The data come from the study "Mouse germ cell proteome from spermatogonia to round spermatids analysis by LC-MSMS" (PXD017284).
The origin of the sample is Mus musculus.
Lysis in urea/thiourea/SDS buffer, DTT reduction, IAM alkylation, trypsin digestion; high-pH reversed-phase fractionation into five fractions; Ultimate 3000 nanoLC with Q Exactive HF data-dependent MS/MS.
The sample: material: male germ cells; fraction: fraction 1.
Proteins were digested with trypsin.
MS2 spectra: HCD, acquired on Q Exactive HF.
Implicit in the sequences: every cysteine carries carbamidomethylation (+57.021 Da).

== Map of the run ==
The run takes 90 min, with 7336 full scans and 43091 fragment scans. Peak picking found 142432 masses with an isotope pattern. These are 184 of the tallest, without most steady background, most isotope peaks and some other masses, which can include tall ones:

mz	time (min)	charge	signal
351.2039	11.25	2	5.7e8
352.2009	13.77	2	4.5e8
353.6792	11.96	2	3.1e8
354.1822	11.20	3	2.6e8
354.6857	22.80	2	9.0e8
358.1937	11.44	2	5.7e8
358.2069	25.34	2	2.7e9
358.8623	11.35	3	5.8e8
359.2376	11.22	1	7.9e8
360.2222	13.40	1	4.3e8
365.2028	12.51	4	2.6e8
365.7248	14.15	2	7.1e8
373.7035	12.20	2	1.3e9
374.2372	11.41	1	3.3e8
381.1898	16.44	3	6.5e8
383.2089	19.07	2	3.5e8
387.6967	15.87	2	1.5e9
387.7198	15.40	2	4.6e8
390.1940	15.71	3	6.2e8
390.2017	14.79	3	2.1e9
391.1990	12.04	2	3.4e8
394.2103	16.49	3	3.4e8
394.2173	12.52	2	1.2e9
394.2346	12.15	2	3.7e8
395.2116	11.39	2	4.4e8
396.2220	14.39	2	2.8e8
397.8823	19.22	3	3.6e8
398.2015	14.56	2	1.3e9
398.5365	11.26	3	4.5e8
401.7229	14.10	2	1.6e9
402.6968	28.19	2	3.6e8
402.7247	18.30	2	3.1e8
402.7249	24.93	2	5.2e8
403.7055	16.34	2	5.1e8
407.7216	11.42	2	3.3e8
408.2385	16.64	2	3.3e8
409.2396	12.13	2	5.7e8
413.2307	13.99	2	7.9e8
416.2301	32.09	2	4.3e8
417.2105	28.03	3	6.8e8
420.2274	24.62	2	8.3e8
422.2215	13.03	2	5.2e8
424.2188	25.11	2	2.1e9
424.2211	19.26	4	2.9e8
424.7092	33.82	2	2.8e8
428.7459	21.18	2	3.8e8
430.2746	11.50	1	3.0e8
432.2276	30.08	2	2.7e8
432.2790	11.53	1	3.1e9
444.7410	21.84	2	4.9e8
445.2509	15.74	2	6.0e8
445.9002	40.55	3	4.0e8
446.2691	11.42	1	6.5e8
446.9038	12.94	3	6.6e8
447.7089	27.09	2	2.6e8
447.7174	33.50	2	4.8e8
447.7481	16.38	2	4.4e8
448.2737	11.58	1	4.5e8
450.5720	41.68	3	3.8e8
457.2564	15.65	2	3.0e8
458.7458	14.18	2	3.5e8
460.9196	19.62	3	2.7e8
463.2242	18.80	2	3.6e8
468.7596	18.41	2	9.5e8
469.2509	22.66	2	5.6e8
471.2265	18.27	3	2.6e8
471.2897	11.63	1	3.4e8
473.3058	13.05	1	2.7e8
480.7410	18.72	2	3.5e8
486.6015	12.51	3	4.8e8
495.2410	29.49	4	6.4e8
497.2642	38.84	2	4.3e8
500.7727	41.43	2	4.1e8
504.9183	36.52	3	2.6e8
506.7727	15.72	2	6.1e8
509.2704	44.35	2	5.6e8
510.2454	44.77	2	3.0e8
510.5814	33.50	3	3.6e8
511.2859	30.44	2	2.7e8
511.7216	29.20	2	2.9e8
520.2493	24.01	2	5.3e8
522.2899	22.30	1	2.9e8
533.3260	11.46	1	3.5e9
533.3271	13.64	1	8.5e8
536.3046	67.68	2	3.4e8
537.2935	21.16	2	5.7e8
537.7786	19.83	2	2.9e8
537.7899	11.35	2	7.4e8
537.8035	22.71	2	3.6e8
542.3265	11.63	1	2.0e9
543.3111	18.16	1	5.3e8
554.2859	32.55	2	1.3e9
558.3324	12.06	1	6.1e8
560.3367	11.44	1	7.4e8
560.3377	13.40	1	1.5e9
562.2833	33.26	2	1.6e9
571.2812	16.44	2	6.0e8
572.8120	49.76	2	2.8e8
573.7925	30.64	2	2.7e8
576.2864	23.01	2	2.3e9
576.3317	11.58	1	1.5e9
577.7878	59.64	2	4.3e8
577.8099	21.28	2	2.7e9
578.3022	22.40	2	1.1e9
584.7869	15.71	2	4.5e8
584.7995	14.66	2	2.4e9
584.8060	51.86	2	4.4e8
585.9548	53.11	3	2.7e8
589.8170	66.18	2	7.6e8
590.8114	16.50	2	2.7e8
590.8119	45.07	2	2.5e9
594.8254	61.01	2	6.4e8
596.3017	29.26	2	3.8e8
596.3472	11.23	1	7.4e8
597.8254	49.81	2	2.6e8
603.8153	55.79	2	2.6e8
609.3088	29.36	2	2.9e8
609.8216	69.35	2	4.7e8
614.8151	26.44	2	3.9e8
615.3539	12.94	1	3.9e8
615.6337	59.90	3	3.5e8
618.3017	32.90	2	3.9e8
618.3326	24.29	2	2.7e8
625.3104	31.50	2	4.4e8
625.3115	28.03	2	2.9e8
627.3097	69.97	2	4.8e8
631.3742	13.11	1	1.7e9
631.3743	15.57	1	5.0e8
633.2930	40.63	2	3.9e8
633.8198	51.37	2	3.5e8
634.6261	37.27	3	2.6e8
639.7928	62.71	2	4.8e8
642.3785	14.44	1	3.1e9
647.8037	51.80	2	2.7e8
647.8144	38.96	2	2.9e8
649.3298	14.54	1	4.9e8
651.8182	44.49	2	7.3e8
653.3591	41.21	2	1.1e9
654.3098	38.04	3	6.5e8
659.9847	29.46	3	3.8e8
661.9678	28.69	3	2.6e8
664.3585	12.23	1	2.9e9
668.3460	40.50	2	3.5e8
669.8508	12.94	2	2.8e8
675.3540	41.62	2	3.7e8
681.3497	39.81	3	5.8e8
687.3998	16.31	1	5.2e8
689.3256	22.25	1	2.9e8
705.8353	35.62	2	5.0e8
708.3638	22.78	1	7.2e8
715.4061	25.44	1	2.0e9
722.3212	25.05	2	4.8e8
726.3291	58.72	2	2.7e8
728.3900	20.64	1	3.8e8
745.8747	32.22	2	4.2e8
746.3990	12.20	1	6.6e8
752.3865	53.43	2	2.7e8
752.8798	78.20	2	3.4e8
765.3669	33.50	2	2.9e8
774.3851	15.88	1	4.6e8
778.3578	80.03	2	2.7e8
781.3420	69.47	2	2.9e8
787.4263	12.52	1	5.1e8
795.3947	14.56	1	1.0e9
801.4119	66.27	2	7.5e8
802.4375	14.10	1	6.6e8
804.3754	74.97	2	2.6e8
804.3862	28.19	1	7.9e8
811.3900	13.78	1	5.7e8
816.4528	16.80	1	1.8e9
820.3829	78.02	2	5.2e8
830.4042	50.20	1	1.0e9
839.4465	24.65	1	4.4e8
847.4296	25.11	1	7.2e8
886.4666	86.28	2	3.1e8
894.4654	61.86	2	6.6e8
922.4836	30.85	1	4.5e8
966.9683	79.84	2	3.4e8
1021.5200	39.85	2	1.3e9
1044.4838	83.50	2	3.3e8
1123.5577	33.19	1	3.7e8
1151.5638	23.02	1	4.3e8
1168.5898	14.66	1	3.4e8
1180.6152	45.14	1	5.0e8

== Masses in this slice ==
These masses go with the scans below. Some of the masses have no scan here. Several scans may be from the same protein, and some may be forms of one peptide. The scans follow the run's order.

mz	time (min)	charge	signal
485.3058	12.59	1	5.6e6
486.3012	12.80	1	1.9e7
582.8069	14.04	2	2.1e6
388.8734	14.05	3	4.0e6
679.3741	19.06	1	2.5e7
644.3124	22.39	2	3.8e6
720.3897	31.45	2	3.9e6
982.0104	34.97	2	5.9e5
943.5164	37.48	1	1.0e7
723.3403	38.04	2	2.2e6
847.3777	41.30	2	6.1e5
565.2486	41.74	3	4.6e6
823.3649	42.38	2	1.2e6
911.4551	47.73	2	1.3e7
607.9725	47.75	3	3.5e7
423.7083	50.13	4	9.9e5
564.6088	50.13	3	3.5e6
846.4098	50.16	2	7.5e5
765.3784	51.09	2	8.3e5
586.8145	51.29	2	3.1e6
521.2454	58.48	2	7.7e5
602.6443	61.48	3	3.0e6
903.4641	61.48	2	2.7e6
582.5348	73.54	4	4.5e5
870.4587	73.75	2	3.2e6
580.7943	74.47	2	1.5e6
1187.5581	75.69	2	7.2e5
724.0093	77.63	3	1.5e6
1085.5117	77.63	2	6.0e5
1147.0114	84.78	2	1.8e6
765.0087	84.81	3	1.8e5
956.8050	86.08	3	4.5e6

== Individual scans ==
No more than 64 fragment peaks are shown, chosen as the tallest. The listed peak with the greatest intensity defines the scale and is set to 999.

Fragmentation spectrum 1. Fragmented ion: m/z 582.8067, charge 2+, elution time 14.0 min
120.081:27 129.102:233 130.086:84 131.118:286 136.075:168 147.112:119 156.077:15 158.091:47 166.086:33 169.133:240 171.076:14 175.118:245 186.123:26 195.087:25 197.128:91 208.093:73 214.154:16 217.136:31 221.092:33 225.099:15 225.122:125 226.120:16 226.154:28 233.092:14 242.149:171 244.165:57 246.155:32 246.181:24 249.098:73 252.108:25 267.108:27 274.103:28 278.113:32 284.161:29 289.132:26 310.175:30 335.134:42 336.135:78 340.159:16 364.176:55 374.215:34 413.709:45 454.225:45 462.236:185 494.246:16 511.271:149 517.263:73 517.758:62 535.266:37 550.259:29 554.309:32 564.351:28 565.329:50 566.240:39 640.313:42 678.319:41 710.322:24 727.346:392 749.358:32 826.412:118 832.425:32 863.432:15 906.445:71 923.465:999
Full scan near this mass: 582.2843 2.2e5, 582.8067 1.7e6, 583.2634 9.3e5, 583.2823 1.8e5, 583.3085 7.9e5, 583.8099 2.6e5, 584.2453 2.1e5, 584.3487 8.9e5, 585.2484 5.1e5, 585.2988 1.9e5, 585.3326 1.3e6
Assignment: IQPVSEHQAR (prob. 0.99)
Labelled peaks: y1-NH3 = 158.09; internal-PV-CO = 169.13; y1 = 175.12; internal-PV = 197.13; a2 = 214.15; b2-NH3 = 225.12; internal-QP = 226.12; b2 = 242.15; y2 = 246.16; internal-EH-H2O = 249.10; internal-EH = 267.11; internal-PVS = 284.16; y6^2 = 364.18; y3 = 374.22; y7^2 = 413.71; y8^2 = 462.24; y4-NH3 = 494.25; y4 = 511.27; y9-H2O^2 = 517.26; internal-PVSEH = 550.26; y5 = 640.31; internal-PVSEHQ = 678.32; y6-NH3 = 710.32; y6 = 727.35; y7 = 826.41; y8-NH3 = 906.45; y8 = 923.47

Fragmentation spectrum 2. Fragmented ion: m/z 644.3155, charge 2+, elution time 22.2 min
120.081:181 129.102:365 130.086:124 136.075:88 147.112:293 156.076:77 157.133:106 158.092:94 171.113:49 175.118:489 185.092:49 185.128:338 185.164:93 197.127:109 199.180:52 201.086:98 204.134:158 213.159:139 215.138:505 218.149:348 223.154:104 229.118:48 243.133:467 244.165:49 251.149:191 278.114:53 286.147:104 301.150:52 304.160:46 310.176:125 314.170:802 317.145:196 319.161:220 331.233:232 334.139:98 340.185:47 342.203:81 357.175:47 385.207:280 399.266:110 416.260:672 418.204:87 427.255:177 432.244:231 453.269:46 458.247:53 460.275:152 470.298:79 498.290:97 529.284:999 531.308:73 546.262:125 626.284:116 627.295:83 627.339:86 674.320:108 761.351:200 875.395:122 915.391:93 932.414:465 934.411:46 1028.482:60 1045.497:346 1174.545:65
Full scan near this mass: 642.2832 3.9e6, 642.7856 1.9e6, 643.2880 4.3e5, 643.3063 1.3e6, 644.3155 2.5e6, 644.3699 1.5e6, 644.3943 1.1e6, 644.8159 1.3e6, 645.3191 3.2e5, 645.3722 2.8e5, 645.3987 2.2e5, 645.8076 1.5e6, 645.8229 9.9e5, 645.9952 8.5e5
Assignment: LELGNSQQNER (prob. 0.99)
Labelled peaks: y1-NH3 = 158.09; y1 = 175.12; a2 = 215.14; b2 = 243.13; y2-H2O = 286.15; y2 = 304.16; y3 = 418.20; y4 = 546.26; y5 = 674.32; y6 = 761.35; y7 = 875.40; y8-NH3 = 915.39; y8 = 932.41; y9-NH3 = 1028.48; y9 = 1045.50; y10 = 1174.55

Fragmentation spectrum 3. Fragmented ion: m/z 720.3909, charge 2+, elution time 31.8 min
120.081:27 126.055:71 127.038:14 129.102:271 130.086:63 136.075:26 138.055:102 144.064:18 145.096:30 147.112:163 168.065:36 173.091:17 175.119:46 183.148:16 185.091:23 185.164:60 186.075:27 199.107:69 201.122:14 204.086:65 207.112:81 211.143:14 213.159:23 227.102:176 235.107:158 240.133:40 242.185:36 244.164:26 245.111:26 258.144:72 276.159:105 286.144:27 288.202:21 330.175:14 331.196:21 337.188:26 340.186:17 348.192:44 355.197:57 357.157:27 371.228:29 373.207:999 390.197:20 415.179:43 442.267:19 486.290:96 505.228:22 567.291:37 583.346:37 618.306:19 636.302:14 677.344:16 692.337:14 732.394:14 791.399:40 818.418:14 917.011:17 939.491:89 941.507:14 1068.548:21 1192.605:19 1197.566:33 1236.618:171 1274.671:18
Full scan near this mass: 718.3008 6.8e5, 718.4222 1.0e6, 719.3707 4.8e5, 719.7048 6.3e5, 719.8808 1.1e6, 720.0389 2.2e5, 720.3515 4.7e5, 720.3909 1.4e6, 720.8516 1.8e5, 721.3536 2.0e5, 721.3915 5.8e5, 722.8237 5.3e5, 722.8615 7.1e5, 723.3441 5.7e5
Assignment: IKEEPGMAPIPEK at M+1 (prob. 0.90)
Labelled peaks: y1-H2O = 129.10; y1-NH3 = 130.09; y1 = 147.11; internal-PI-CO = 183.15; internal-EP-CO = 199.11; internal-PI = 211.14; internal-EP = 227.10; b2 = 242.19; y2-H2O = 258.14; y2 = 276.16; internal-IPE = 340.19; y3-H2O = 355.20; internal-PGMA = 357.16; b3 = 371.23; y3 = 373.21; y4 = 486.29; internal-PGMAPI = 567.29; y5 = 583.35; y9 = 939.49; y10 = 1068.55; y11 = 1197.57

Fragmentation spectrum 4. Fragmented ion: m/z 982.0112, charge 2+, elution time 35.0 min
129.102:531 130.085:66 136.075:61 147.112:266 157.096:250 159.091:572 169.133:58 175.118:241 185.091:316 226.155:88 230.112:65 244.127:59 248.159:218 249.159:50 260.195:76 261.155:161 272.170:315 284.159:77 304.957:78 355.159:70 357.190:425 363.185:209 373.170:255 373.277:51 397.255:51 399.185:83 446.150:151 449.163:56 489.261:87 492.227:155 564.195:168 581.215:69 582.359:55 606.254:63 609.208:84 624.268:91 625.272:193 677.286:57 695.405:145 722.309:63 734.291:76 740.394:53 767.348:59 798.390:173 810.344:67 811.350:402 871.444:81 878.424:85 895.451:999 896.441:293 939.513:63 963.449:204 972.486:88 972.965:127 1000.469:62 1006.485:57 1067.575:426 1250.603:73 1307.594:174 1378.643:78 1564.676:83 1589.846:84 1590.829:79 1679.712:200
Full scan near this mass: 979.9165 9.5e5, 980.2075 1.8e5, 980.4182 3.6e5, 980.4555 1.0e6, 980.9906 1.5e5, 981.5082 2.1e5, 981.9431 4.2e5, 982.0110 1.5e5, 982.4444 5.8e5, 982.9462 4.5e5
Assignment: KEDPKVELQPPPDVENK at M+1 (prob. 0.90)
Labelled peaks: y1-H2O = 129.10; y1-NH3 = 130.09; y1 = 147.11; y2-NH3 = 244.13; y2 = 261.16; b3-H2O = 355.16; b3 = 373.17; y4 = 489.26; internal-PKVELQ = 695.41; y7 = 798.39; y8-NH3 = 878.42; y8 = 895.45; b8 = 939.51; y9-NH3 = 1006.49; b9 = 1067.58; y14 = 1589.85

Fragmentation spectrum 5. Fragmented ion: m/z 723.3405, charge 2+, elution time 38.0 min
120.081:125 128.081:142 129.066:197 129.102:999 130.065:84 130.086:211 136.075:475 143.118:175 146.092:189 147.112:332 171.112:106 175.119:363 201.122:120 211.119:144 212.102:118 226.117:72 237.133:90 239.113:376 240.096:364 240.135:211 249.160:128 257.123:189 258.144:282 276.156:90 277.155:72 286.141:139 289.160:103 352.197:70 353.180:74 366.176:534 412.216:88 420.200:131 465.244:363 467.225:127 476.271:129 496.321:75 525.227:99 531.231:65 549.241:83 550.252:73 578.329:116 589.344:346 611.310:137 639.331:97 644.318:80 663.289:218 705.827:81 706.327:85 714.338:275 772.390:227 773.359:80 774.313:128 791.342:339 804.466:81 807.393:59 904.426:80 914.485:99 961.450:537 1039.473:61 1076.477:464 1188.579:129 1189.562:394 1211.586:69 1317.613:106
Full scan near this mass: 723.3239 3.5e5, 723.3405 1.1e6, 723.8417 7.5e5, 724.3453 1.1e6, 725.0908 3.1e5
Assignment: QQIDGLQNEMNR (prob. 0.99)
Labelled peaks: y1 = 175.12; b2-H2O = 239.11; b2-NH3 = 240.10; b2 = 257.12; internal-IDG = 286.14; y2 = 289.16; b3-H2O = 352.20; b3-NH3 = 353.18; y3 = 420.20; b4-H2O = 467.23; b5-NH3 = 525.23; y4-H2O = 531.23; y4 = 549.24; y5 = 663.29; precursor-H2O^2 = 714.34; y6-NH3 = 774.31; y6 = 791.34; y7 = 904.43; y8 = 961.45; y9 = 1076.48; y10 = 1189.56; y11 = 1317.61
Likely co-fragmented peptide: KESGELYYSIEK/2 at m/z 723.36, with y1 = 147.11; b2 = 258.14; y2 = 276.16; y4 = 476.27; y5 = 639.33; b6 = 644.32; y10 = 1188.58

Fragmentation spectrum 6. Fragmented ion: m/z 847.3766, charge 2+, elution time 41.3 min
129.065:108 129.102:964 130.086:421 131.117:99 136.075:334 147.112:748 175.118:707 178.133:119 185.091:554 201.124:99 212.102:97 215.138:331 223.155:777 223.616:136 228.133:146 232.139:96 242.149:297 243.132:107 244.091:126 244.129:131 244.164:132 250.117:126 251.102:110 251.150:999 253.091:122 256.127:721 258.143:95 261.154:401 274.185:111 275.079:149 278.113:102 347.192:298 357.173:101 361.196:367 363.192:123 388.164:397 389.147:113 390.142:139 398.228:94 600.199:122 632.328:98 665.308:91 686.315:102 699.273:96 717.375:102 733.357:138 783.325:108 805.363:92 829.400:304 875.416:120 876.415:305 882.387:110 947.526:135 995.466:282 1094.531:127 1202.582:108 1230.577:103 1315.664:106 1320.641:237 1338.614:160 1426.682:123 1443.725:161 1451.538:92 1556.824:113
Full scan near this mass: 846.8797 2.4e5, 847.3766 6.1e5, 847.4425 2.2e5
Assignment: SMHDEVLVSSMDTSR (prob. 0.90)
Labelled peaks: y1 = 175.12; y3 = 363.19; b5 = 600.20; b6 = 699.27; y7 = 783.33; y8 = 882.39; y9 = 995.47; y10 = 1094.53; y12 = 1338.61

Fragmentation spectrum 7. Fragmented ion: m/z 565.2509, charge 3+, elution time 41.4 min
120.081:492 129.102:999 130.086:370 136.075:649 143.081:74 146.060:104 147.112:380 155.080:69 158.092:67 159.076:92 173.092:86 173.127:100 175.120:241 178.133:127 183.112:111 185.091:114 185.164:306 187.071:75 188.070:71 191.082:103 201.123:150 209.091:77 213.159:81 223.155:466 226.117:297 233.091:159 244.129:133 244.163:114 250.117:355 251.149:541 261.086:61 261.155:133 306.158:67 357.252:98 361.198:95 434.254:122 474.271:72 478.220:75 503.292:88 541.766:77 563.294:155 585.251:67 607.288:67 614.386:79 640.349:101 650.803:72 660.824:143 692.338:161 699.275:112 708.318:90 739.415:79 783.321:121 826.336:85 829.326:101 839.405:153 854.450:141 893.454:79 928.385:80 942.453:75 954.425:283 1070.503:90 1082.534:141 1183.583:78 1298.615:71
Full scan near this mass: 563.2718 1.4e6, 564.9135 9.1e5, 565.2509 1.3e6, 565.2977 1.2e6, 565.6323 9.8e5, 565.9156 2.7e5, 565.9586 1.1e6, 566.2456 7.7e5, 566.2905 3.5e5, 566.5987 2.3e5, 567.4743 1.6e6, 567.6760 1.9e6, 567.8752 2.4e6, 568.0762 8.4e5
Same neutral mass as scan 6, at another charge and at about the same time. Recurring here: scan 6's b6, y1 and y7.
Assignment: SMHDEVLVSSMDTSR (prob. 0.65) or anything else (prob. 0.35)
Labelled peaks: y1-NH3 = 158.09; y1 = 175.12; a2 = 191.08; y4 = 478.22; b6 = 699.28; y7 = 783.32

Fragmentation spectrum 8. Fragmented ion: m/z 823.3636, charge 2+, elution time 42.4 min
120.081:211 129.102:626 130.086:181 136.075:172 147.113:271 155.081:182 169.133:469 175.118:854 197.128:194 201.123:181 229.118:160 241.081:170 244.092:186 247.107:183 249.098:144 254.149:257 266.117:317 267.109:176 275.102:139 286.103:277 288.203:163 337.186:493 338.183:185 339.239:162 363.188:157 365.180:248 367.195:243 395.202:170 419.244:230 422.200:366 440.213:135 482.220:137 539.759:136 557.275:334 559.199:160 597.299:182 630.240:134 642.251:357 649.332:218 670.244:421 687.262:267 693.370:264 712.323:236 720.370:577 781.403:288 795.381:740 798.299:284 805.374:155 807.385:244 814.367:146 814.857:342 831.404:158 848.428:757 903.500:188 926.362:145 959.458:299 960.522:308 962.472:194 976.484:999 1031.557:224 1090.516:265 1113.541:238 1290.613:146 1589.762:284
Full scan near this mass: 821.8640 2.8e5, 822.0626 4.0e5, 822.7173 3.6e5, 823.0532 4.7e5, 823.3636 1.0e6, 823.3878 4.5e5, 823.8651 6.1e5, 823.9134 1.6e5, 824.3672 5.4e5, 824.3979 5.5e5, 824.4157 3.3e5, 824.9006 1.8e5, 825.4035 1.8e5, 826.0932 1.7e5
Assignment: [Gln->pyro-Glu]-QYEEHQQATEMLR (prob. 0.99)
Labelled peaks: imm. Y = 136.08; y1 = 175.12; a2 = 247.11; b2 = 275.10; y2 = 288.20; y3 = 419.24; y9^2 = 557.28; a5 = 642.25; y5 = 649.33; b5 = 670.24; y6 = 720.37; b6 = 798.30; precursor-H2O^2 = 814.37; precursor-NH3^2 = 814.86; y7-NH3 = 831.40; y7 = 848.43; b7 = 926.36; y8-NH3 = 959.46; y8 = 976.48; y9 = 1113.54

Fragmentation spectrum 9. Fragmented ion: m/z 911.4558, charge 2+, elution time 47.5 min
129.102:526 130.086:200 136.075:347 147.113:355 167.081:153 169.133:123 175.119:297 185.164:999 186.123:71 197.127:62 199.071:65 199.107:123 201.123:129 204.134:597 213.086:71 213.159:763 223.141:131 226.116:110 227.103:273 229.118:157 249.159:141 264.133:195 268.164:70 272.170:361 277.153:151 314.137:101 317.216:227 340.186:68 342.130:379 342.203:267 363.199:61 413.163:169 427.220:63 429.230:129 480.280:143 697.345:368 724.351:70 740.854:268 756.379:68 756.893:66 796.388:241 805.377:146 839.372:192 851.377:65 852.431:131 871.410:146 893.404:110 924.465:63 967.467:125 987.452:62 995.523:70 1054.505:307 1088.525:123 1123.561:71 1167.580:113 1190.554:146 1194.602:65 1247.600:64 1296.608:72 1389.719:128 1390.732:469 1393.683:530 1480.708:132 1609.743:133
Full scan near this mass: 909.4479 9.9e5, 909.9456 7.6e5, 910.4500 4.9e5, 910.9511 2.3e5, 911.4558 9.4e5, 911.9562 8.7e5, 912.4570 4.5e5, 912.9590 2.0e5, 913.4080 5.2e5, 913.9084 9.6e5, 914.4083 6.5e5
Assignment: IVESPELSKDEDYLGK (prob. 0.99)
Labelled peaks: y1-H2O = 129.10; y1-NH3 = 130.09; imm. Y = 136.08; y1 = 147.11; a2 = 185.16; y2-H2O = 186.12; internal-PE-CO = 199.11; internal-LS = 201.12; y2 = 204.13; b2 = 213.16; internal-PE = 227.10; internal-VE = 229.12; internal-YL-CO = 249.16; internal-YL = 277.15; y3 = 317.22; internal-PEL = 340.19; b3 = 342.20; b4 = 429.23; y4 = 480.28; y12^2 = 697.35; y6 = 724.35; y13^2 = 740.85; y14-H2O^2 = 796.39; y14^2 = 805.38; y7 = 839.37; y8 = 967.47; y9 = 1054.51; y10 = 1167.58; y11 = 1296.61; y12 = 1393.68; y13 = 1480.71; y14 = 1609.74

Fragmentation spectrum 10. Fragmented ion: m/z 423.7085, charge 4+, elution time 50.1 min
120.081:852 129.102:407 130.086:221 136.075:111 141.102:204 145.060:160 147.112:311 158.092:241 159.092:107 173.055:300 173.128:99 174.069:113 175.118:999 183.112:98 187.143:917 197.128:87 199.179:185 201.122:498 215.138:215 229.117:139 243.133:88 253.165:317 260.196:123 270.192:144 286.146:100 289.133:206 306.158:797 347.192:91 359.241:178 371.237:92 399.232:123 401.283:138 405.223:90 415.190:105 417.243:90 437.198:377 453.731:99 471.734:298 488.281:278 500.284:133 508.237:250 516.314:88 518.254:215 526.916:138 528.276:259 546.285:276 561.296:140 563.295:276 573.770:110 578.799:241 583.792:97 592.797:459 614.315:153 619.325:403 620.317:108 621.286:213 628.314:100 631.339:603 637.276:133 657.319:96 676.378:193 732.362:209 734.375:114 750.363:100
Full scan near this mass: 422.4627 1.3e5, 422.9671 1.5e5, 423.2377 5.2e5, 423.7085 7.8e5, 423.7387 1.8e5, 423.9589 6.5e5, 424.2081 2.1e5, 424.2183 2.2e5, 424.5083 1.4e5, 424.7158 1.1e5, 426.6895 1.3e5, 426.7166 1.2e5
Assignment: LREEEERLEAMMR (prob. 0.99)
Labelled peaks: y1-NH3 = 158.09; y1 = 175.12; b2-NH3 = 253.17; b2 = 270.19; y2-NH3 = 289.13; y2 = 306.16; a3 = 371.24; b3 = 399.23; internal-REE = 415.19; y3 = 437.20; y7^2 = 453.73; b7^2 = 471.73; a4 = 500.28; y4 = 508.24; y8^2 = 518.25; y12^3 = 526.92; b4 = 528.28; y9-H2O^2 = 573.77; b9-H2O^2 = 583.79; b9^2 = 592.80; b10^2 = 628.31; y5 = 637.28; b5 = 657.32; y6 = 750.36

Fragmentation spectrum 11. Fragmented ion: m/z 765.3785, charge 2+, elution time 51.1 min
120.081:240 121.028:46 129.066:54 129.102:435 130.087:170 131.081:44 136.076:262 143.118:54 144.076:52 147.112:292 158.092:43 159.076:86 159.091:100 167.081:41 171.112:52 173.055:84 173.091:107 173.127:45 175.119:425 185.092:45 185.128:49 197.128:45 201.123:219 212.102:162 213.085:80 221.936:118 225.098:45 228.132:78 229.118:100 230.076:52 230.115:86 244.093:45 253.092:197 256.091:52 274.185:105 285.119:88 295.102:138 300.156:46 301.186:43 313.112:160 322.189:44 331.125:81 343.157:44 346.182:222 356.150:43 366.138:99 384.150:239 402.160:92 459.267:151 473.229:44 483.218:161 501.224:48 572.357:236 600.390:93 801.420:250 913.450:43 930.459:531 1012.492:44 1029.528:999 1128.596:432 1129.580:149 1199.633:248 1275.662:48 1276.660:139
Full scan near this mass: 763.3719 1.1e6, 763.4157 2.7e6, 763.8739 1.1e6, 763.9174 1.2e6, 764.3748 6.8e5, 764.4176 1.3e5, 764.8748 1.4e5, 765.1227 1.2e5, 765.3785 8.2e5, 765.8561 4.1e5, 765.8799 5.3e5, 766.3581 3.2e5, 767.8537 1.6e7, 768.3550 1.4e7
Assignment: GDGTAVVENDIIGNR (prob. 0.99)
Labelled peaks: internal-GT-CO = 131.08; internal-AV-CO = 143.12; y1-NH3 = 158.09; internal-GT = 159.08; internal-AV = 171.11; b2 = 173.06; internal-TA = 173.09; y1 = 175.12; internal-VE-CO = 201.12; internal-VE = 229.12; b3 = 230.08; internal-EN = 244.09; b4-H2O = 313.11; b4 = 331.13; internal-VEN = 343.16; y3 = 346.18; b5-H2O = 384.15; b5 = 402.16; y4 = 459.27; b6-H2O = 483.22; b6 = 501.22; y7 = 801.42; y8 = 930.46; y9 = 1029.53; y10 = 1128.60; y11 = 1199.63

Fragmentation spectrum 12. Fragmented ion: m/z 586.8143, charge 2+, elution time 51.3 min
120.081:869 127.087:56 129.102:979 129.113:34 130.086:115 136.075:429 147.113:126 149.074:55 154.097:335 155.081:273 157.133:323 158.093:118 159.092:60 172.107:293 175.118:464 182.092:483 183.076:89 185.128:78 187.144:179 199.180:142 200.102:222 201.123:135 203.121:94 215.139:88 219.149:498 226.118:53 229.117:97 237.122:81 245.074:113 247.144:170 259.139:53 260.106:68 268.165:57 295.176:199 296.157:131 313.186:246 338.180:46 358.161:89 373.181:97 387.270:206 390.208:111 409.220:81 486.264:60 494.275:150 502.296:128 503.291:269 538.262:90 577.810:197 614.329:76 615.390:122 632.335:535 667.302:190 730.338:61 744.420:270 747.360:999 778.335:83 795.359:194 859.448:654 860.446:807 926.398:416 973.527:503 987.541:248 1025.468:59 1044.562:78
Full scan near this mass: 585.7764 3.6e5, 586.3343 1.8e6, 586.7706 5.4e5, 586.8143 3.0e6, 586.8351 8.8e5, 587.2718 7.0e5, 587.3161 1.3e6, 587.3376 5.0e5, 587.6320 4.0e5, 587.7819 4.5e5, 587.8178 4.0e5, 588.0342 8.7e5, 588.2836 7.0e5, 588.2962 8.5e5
Assignment: QALIDELNTR (prob. 0.99)
Labelled peaks: imm. R = 129.11; internal-AL-CO = 157.13; y1-NH3 = 158.09; a2 = 172.11; y1 = 175.12; b2-H2O = 182.09; b2-NH3 = 183.08; internal-AL = 185.13; b2 = 200.10; internal-ID-CO = 201.12; internal-ID = 229.12; internal-DE = 245.07; y2-NH3 = 259.14; b3-H2O = 295.18; b3-NH3 = 296.16; b3 = 313.19; internal-IDE = 358.16; y3-NH3 = 373.18; y3 = 390.21; y4-NH3 = 486.26; y4 = 503.29; precursor-H2O^2 = 577.81; y5-H2O = 614.33; y5 = 632.34; y6-NH3 = 730.34; y6 = 747.36; y7 = 860.45; y8 = 973.53; y9 = 1044.56
Likely co-fragmented peptide: FVMQEEFSR/2 at m/z 586.77, with b2 = 247.14; y3 = 409.22; y4 = 538.26; y5 = 667.30; y6 = 795.36; y7 = 926.40; y8 = 1025.47

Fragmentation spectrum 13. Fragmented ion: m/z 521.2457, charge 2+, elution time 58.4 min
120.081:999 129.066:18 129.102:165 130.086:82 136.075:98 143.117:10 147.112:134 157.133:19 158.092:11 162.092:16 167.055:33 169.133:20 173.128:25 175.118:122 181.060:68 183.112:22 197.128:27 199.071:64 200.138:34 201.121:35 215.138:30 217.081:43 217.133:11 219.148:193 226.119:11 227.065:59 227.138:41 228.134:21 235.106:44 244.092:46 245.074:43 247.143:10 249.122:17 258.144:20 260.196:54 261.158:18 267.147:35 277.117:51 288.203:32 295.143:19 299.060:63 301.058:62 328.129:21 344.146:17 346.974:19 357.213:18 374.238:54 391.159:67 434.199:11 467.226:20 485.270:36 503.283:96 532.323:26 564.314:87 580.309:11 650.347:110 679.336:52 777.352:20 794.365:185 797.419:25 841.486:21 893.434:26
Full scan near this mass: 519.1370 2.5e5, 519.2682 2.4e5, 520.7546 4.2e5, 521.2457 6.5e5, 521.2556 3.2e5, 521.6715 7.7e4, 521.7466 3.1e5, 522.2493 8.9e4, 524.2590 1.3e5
Assignment: EDFFENIK (prob. 0.99)
Labelled peaks: imm. F = 120.08; y1-H2O = 129.10; y1-NH3 = 130.09; y1 = 147.11; internal-NI-CO = 200.14; a2 = 217.08; b2-H2O = 227.07; internal-NI = 228.13; internal-EN = 244.09; b2 = 245.07; internal-FE-CO = 249.12; y2 = 260.20; internal-FF-CO = 267.15; internal-FE = 277.12; internal-FF = 295.14; y3-NH3 = 357.21; y3 = 374.24; internal-FEN = 391.16; y4-H2O = 485.27; y4 = 503.28; y5 = 650.35; y6 = 797.42

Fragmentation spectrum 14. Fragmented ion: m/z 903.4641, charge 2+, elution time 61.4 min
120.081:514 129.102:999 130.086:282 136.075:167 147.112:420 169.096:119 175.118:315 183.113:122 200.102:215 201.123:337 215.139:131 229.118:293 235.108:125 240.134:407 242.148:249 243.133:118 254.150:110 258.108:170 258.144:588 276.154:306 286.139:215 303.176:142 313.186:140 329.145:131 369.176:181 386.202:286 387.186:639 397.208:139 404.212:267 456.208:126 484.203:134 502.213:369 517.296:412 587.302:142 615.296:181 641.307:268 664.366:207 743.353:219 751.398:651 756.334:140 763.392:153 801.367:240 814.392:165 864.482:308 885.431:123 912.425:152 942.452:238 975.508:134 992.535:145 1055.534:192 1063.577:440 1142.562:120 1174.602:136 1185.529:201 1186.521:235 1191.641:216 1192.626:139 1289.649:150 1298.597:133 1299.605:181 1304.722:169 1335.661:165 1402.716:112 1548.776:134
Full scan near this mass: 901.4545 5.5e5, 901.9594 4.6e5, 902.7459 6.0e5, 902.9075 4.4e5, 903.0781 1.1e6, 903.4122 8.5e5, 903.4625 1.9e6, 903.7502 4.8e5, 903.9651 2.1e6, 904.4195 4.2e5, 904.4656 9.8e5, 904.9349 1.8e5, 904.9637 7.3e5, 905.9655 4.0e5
Assignment: KEEDLQAQISFLQEK (prob. 0.99)
Labelled peaks: imm. F = 120.08; y1-H2O = 129.10; y1-NH3 = 130.09; y1 = 147.11; internal-IS-H2O = 183.11; internal-QA = 200.10; internal-IS = 201.12; internal-DL = 229.12; internal-SF = 235.11; b2-H2O = 240.13; internal-LQ = 242.15; internal-QE = 258.11; b2 = 258.14; y2 = 276.15; internal-LQA = 313.19; b3-H2O = 369.18; y3-H2O = 386.20; b3 = 387.19; y3 = 404.21; b4-H2O = 484.20; b4 = 502.21; y4 = 517.30; a5 = 587.30; b5 = 615.30; y5 = 664.37; b6 = 743.35; y6 = 751.40; b7 = 814.39; y7 = 864.48; b8 = 942.45; y8-NH3 = 975.51; y8 = 992.54; b9 = 1055.53; y9 = 1063.58; b10 = 1142.56; y10-NH3 = 1174.60; y10 = 1191.64; b11 = 1289.65; y11 = 1304.72; b12 = 1402.72; y13 = 1548.78

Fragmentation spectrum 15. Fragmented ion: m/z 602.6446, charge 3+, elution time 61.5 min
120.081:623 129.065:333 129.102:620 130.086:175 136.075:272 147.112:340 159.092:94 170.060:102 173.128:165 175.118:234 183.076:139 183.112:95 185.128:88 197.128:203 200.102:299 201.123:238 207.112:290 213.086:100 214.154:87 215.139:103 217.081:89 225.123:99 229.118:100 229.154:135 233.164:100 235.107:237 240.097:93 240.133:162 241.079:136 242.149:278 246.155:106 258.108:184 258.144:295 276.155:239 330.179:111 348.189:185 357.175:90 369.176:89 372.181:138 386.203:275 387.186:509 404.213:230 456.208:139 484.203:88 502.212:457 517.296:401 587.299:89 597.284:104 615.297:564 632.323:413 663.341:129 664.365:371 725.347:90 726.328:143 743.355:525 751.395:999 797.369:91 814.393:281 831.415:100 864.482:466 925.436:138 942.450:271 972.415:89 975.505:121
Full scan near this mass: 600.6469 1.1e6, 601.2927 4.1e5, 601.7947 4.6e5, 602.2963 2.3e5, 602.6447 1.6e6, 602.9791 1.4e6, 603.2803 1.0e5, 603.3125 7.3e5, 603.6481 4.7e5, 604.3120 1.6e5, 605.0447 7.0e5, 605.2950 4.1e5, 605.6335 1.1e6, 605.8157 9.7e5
Same neutral mass as scan 14, at another charge and at about the same time. Shared peaks include that scan's b8, y1, y2, y3, y4, y5, y6 and y7.
Assignment: KEEDLQAQISFLQEK (prob. 0.99)
Labelled peaks: imm. F = 120.08; y1-H2O = 129.10; y1-NH3 = 130.09; y1 = 147.11; internal-IS-CO = 173.13; internal-IS-H2O = 183.11; internal-QA = 200.10; internal-IS = 201.12; internal-SF-CO = 207.11; internal-LQ-CO = 214.15; internal-DL = 229.12; internal-SF = 235.11; internal-QE-H2O = 240.10; b2-H2O = 240.13; internal-LQ = 242.15; internal-QE = 258.11; b2 = 258.14; y2 = 276.16; internal-ISF-H2O = 330.18; internal-ISF = 348.19; internal-DLQ = 357.18; b3-H2O = 369.18; b6^2 = 372.18; y3-H2O = 386.20; b3 = 387.19; y3 = 404.21; b4-H2O = 484.20; b4 = 502.21; y4 = 517.30; a5 = 587.30; b5-H2O = 597.28; b5 = 615.30; y5 = 664.37; b6-H2O = 725.35; b6-NH3 = 726.33; b6 = 743.36; y6 = 751.40; b7-NH3 = 797.37; b7 = 814.39; y7 = 864.48; b8 = 942.45; y8-NH3 = 975.51

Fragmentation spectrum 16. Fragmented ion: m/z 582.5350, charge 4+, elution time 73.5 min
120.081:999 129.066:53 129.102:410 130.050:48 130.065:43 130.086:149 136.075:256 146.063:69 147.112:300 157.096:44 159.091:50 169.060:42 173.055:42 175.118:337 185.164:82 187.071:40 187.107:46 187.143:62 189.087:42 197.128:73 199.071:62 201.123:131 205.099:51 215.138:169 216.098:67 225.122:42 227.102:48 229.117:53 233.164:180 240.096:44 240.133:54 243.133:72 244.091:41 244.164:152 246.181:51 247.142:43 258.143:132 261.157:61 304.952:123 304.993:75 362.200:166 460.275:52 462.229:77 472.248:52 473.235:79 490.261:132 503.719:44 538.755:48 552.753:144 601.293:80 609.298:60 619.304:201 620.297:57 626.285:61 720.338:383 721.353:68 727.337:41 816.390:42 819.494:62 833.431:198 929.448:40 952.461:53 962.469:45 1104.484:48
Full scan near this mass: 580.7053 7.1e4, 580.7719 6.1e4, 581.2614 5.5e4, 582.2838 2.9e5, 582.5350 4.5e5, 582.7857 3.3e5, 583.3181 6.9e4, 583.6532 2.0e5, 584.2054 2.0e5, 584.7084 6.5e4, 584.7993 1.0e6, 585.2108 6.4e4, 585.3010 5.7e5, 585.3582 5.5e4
Assignment: REKDDTMVEFLELTEQSQK at M+1 (prob. 0.90)
Labelled peaks: imm. F = 120.08; y1-H2O = 129.10; y1-NH3 = 130.09; y1 = 147.11; y2-NH3 = 258.14; y3 = 362.20; y4-H2O = 472.25; y4-NH3 = 473.24; y4 = 490.26; b9^2 = 552.75; y5-H2O = 601.29; y5 = 619.30; b10^2 = 626.29; b18^3 = 727.34; y7 = 833.43; y8 = 962.47; b9 = 1104.48

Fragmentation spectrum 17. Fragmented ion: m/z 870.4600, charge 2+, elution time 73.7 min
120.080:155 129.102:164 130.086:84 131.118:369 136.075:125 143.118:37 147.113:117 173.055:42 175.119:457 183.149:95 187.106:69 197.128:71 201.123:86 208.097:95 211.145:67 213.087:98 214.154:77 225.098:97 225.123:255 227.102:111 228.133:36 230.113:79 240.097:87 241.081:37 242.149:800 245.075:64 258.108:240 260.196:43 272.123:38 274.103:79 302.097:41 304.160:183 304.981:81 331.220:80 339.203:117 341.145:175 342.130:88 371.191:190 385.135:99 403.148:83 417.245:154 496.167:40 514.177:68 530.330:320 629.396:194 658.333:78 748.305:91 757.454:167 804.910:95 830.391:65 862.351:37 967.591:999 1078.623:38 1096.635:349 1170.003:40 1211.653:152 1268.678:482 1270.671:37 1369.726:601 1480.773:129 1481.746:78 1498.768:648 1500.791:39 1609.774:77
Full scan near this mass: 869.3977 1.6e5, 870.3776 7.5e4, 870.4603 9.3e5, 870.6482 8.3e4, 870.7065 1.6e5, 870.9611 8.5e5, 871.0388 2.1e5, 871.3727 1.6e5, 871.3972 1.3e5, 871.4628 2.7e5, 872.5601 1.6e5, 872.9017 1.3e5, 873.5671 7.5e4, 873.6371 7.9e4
Assignment: IQETGDEPLQVLIER (prob. 0.99)
Labelled peaks: internal-GD = 173.06; y1 = 175.12; internal-PL-CO = 183.15; internal-PL = 211.15; a2 = 214.15; b2-NH3 = 225.12; internal-EP = 227.10; internal-QV = 228.13; internal-QE-CO = 230.11; internal-QE-H2O = 240.10; b2 = 242.15; internal-DE = 245.08; internal-QE = 258.11; internal-TGD = 274.10; internal-GDE = 302.10; y2 = 304.16; internal-PLQ = 339.20; internal-DEP = 342.13; b3 = 371.19; y3 = 417.25; y4 = 530.33; y5 = 629.40; y6 = 757.45; y14-H2O^2 = 804.91; y8 = 967.59; y9-H2O = 1078.62; y9 = 1096.64; y10 = 1211.65; y11 = 1268.68; y12 = 1369.73; y13-NH3 = 1481.75; y13 = 1498.77

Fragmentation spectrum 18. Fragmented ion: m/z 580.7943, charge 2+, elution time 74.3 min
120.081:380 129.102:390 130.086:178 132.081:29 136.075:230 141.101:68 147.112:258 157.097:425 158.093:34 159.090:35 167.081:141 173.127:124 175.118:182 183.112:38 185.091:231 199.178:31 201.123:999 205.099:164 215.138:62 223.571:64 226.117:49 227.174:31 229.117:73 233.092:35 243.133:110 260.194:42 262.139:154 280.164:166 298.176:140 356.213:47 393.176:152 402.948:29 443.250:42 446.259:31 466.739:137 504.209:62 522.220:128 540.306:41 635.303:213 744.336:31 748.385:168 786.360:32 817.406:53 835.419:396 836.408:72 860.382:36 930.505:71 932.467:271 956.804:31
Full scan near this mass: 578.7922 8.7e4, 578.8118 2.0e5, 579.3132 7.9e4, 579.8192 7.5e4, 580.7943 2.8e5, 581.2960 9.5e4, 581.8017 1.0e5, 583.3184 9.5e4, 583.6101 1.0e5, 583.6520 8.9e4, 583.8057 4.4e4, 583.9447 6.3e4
Assignment: DLPSLLEMDK (prob. 0.99)
Labelled peaks: y1-H2O = 129.10; y1-NH3 = 130.09; y1 = 147.11; internal-PS-CO = 157.10; internal-PS-H2O = 167.08; internal-PS = 185.09; internal-LL-CO = 199.18; a2 = 201.12; internal-LE-CO = 215.14; internal-LL = 227.17; b2 = 229.12; internal-LE = 243.13; y2 = 262.14; a3 = 298.18; internal-LLE = 356.21; y3 = 393.18; internal-SLLE = 443.25; y8^2 = 466.74; y4-H2O = 504.21; y4 = 522.22; y5 = 635.30; y6 = 748.39; y7-H2O = 817.41; y7 = 835.42; y8 = 932.47

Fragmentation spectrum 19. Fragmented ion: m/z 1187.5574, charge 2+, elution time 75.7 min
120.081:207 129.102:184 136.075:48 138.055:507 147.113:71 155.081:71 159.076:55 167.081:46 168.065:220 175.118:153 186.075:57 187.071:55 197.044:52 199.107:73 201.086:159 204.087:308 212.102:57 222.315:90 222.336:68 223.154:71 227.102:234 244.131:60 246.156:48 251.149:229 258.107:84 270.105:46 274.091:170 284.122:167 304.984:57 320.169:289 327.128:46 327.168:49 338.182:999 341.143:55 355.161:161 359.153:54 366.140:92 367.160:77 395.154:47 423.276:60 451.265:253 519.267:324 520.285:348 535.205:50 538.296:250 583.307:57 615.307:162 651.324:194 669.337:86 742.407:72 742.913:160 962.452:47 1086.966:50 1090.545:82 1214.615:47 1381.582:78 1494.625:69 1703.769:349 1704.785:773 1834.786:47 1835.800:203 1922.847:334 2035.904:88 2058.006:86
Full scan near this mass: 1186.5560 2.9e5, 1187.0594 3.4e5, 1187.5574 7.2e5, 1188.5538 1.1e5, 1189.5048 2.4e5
Assignment: SLHLSMPIITEEEEEDMGGVR at M+2 (prob. 0.90)
Labelled peaks: y1 = 175.12; b3-H2O = 320.17; b3 = 338.18; b4 = 451.27; y5 = 519.27; b5-H2O = 520.29; b5 = 538.30; b6-H2O = 651.32; b6 = 669.34; y15 = 1703.77; y15+i = 1704.79

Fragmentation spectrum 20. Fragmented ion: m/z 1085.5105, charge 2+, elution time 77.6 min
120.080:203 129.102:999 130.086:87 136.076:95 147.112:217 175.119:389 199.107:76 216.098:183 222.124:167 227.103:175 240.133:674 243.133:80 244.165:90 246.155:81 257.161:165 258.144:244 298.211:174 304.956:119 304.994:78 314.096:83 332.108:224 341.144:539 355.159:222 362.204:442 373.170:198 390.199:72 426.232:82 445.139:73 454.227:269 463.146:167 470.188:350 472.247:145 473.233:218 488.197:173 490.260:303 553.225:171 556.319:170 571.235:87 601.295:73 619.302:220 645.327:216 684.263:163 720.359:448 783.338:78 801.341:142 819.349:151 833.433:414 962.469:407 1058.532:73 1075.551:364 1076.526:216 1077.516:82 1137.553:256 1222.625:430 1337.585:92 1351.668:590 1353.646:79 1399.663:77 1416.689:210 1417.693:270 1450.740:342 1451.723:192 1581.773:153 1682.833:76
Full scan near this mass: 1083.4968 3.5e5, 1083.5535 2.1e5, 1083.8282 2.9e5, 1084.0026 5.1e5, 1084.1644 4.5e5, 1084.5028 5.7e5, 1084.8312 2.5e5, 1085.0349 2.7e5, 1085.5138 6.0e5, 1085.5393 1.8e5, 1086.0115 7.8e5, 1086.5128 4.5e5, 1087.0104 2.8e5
Assignment: EKDDTMVEFLELTEQSQK (prob. 0.99)
Labelled peaks: imm. F = 120.08; y1-H2O = 129.10; y1-NH3 = 130.09; y1 = 147.11; internal-QS = 216.10; b2-H2O = 240.13; internal-LE = 243.13; y2-H2O = 257.16; b2 = 258.14; internal-DDT-H2O = 314.10; internal-DDT = 332.11; b3-H2O = 355.16; y3 = 362.20; b3 = 373.17; internal-EFL = 390.20; internal-DDTM = 463.15; b4-H2O = 470.19; y4-H2O = 472.25; y4-NH3 = 473.23; b4 = 488.20; y4 = 490.26; b5-H2O = 571.24; y5-H2O = 601.30; y5 = 619.30; b7-H2O = 801.34; b7 = 819.35; y7 = 833.43; y8 = 962.47; y9-NH3 = 1058.53; y9 = 1075.55; y10 = 1222.63; b11 = 1337.59; y11 = 1351.67; y12 = 1450.74; y13 = 1581.77; y14 = 1682.83

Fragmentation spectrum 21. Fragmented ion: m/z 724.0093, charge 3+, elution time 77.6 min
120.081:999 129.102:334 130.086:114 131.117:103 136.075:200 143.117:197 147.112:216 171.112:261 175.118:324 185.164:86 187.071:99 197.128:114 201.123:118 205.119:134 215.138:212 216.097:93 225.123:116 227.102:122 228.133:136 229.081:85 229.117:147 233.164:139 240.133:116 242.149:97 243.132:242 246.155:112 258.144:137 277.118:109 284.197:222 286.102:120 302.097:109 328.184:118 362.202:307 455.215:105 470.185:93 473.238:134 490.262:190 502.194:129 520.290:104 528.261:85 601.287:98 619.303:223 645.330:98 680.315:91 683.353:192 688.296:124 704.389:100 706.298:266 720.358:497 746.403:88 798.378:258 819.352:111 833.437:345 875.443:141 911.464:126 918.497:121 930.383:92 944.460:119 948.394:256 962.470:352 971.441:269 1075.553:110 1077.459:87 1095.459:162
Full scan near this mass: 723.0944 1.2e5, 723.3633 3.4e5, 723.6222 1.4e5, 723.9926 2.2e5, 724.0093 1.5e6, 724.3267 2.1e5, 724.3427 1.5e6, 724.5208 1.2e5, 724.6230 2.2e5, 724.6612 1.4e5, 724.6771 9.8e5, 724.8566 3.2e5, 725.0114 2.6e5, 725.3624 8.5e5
Same neutral mass as scan 20, at another charge and at about the same time. The peaks in common include that scan's b7, y1, y3, y4, y5, y7, y8 and y9.
Assignment: EKDDTMVEFLELTEQSQK (prob. 0.99)
Labelled peaks: imm. F = 120.08; y1-H2O = 129.10; y1-NH3 = 130.09; y1 = 147.11; internal-LT-H2O = 197.13; internal-VE-CO = 201.12; internal-LT = 215.14; internal-QS = 216.10; internal-LE-H2O = 225.12; internal-VE = 229.12; b2-H2O = 240.13; internal-LE = 243.13; b2 = 258.14; internal-EF = 277.12; y3 = 362.20; b4-H2O = 470.19; y4-NH3 = 473.24; y4 = 490.26; y5-H2O = 601.29; y5 = 619.30; y6 = 720.36; b7 = 819.35; y7 = 833.44; b8-H2O = 930.38; y8-H2O = 944.46; b8 = 948.39; y8 = 962.47; y9 = 1075.55; b9-H2O = 1077.46; b9 = 1095.46

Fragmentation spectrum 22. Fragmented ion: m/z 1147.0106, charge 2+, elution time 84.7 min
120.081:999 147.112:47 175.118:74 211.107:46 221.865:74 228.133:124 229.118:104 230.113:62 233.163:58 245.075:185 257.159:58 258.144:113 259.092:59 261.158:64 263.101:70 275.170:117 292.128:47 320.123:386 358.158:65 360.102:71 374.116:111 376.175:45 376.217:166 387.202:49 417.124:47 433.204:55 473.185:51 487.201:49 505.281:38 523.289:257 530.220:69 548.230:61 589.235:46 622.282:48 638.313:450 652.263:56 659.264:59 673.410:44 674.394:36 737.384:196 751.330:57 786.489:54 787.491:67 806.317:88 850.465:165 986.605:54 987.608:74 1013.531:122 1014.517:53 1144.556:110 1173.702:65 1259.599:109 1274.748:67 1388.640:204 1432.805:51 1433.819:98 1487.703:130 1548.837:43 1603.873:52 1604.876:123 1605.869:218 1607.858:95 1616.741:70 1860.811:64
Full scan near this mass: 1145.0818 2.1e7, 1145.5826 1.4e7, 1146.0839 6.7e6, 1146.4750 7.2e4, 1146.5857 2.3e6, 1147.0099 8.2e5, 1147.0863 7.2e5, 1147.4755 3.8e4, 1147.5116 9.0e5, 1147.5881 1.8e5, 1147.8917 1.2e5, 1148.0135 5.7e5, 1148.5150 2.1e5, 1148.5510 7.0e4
Assignment: GDFLDEEVEDMYLVDFTQK (prob. 0.99)
Labelled peaks: imm. F = 120.08; y1 = 147.11; internal-LD = 229.12; internal-TQ = 230.11; internal-FL-CO = 233.16; internal-DE = 245.08; y2-H2O = 257.16; y2-NH3 = 258.14; internal-EE = 259.09; internal-FL = 261.16; internal-DF = 263.10; y2 = 275.17; a3 = 292.13; b3 = 320.12; internal-LDE = 358.16; internal-DEE = 374.12; y3 = 376.22; b4 = 433.20; internal-DEEV = 473.19; internal-LDEE = 487.20; y4-H2O = 505.28; y4 = 523.29; b5-H2O = 530.22; b5 = 548.23; y5 = 638.31; b6-H2O = 659.26; y6 = 737.38; b7 = 806.32; y7 = 850.47; y8 = 1013.53; y9 = 1144.56; y10 = 1259.60; y11 = 1388.64; y12 = 1487.70; y13 = 1616.74; y15 = 1860.81

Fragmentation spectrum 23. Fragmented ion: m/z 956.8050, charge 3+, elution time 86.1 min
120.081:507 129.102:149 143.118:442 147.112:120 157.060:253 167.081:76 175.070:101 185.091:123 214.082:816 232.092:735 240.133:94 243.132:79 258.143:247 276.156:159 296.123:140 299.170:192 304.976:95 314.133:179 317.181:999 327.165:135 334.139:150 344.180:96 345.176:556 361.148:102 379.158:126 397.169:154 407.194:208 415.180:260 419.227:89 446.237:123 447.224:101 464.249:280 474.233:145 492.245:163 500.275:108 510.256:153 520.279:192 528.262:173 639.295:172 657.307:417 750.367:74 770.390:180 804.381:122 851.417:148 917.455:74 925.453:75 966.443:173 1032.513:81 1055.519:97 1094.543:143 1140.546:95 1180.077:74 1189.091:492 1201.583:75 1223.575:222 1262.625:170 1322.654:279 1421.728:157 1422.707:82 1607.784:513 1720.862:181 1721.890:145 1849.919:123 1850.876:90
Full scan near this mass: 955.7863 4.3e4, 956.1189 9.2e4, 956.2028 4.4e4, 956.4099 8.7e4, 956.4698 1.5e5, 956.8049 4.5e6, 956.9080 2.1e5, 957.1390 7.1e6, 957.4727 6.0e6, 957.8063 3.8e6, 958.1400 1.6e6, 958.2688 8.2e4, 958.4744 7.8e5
Assignment: SSGIFPSETLEIGEVVEKDTTELMEK (prob. 0.99)
Labelled peaks: imm. F = 120.08; y1-H2O = 129.10; y1 = 147.11; b2-H2O = 157.06; internal-PS-H2O = 167.08; b2 = 175.07; internal-PS = 185.09; b3-H2O = 214.08; b3 = 232.09; internal-LE = 243.13; y2-H2O = 258.14; y2 = 276.16; internal-PSE-H2O = 296.12; internal-PSE = 314.13; a4 = 317.18; b4-H2O = 327.17; internal-ETL = 344.18; b4 = 345.18; y3 = 407.19; internal-PSET = 415.18; a5 = 464.25; b5-H2O = 474.23; b5 = 492.25; y4 = 520.28; internal-PSETL = 528.26; internal-PSETLE = 657.31; y6 = 750.37; y14^2 = 804.38; y7 = 851.42; y16^2 = 925.45; y8 = 966.44; y18^2 = 1032.51; y9 = 1094.54; y20^2 = 1140.55; y21-H2O^2 = 1180.08; y21^2 = 1189.09; y10 = 1223.58; y22^2 = 1262.63; y11 = 1322.65; y12 = 1421.73; y14 = 1607.78; y15 = 1720.86; y16 = 1849.92

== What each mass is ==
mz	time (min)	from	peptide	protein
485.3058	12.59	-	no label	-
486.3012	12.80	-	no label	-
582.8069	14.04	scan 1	IQPVSEHQAR	Akap9
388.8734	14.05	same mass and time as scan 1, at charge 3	IQPVSEHQAR	Akap9
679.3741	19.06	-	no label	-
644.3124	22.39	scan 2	LELGNSQQNER	Akap9
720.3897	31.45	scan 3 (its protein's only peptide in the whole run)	IKEEPGMAPIPEK at M+1	Rsbn1l (rests on one peptide)
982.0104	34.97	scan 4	KEDPKVELQPPPDVENK at M+1	Map7d2
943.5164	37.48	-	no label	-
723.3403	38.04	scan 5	QQIDGLQNEMNR	Akap9
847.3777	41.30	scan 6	SMHDEVLVSSMDTSR	Akap9
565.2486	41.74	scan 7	SMHDEVLVSSMDTSR (uncertain)	Akap9, if the peptide is right
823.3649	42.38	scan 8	[Gln->pyro-Glu]-QYEEHQQATEMLR	Akap9
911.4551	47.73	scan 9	IVESPELSKDEDYLGK	a variant or close relative of Sec23ip
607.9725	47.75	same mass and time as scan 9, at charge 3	IVESPELSKDEDYLGK	a variant or close relative of Sec23ip
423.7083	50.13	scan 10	LREEEERLEAMMR	Map7d2
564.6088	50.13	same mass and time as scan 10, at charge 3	LREEEERLEAMMR	Map7d2
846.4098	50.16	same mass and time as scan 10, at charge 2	LREEEERLEAMMR	Map7d2
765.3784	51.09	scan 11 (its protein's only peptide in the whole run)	GDGTAVVENDIIGNR	Fbxo10 (rests on one peptide)
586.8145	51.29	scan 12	QALIDELNTR	Akap9
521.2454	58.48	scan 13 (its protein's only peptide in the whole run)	EDFFENIK	Snapc1 (rests on one peptide)
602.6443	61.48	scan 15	KEEDLQAQISFLQEK	Akap9
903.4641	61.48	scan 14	KEEDLQAQISFLQEK	Akap9
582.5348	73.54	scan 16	REKDDTMVEFLELTEQSQK at M+1	Akap9
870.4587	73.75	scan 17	IQETGDEPLQVLIER	Akap9
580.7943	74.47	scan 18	DLPSLLEMDK	Ccdc174
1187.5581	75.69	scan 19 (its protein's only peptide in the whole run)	SLHLSMPIITEEEEEDMGGVR at M+2	Snapc1 (rests on one peptide)
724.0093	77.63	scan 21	EKDDTMVEFLELTEQSQK	Akap9
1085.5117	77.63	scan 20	EKDDTMVEFLELTEQSQK	Akap9
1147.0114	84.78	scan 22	GDFLDEEVEDMYLVDFTQK	Ccdc174
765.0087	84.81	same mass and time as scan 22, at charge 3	GDFLDEEVEDMYLVDFTQK	Ccdc174
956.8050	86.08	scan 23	SSGIFPSETLEIGEVVEKDTTELMEK	Akap9

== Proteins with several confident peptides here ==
- Scans 1, 2, 5, 6, 8, 12, 14, 15, 16, 17, 20, 21 and 23: 11 peptides of A-kinase anchor protein 9 (Akap9, Q70FJ1). These scans cover residues 205-223, 269-283, 307-316, 357-367, 644-655, 893-918, 1139-1153, 1526-1540, 1558-1570 and 2060-2069 of its 3797 residues. Scan 7 may belong here too.
- Scans 4 and 10: 2 peptides of MAP7 domain-containing protein 2 (Map7d2, A2AG50). These scans cover residues 142-154 and 608-624 of its 781 residues.
- Scans 13 and 19: 2 peptides of snRNA-activating protein complex subunit 1 (Snapc1, Q8K0S9). These scans cover residues 229-236 and 356-376 of its 389 residues.
- Scans 18 and 22: 2 peptides of Coiled-coil domain-containing protein 174 (Ccdc174, Q3U155). These scans cover residues 99-117 and 180-189 of its 467 residues.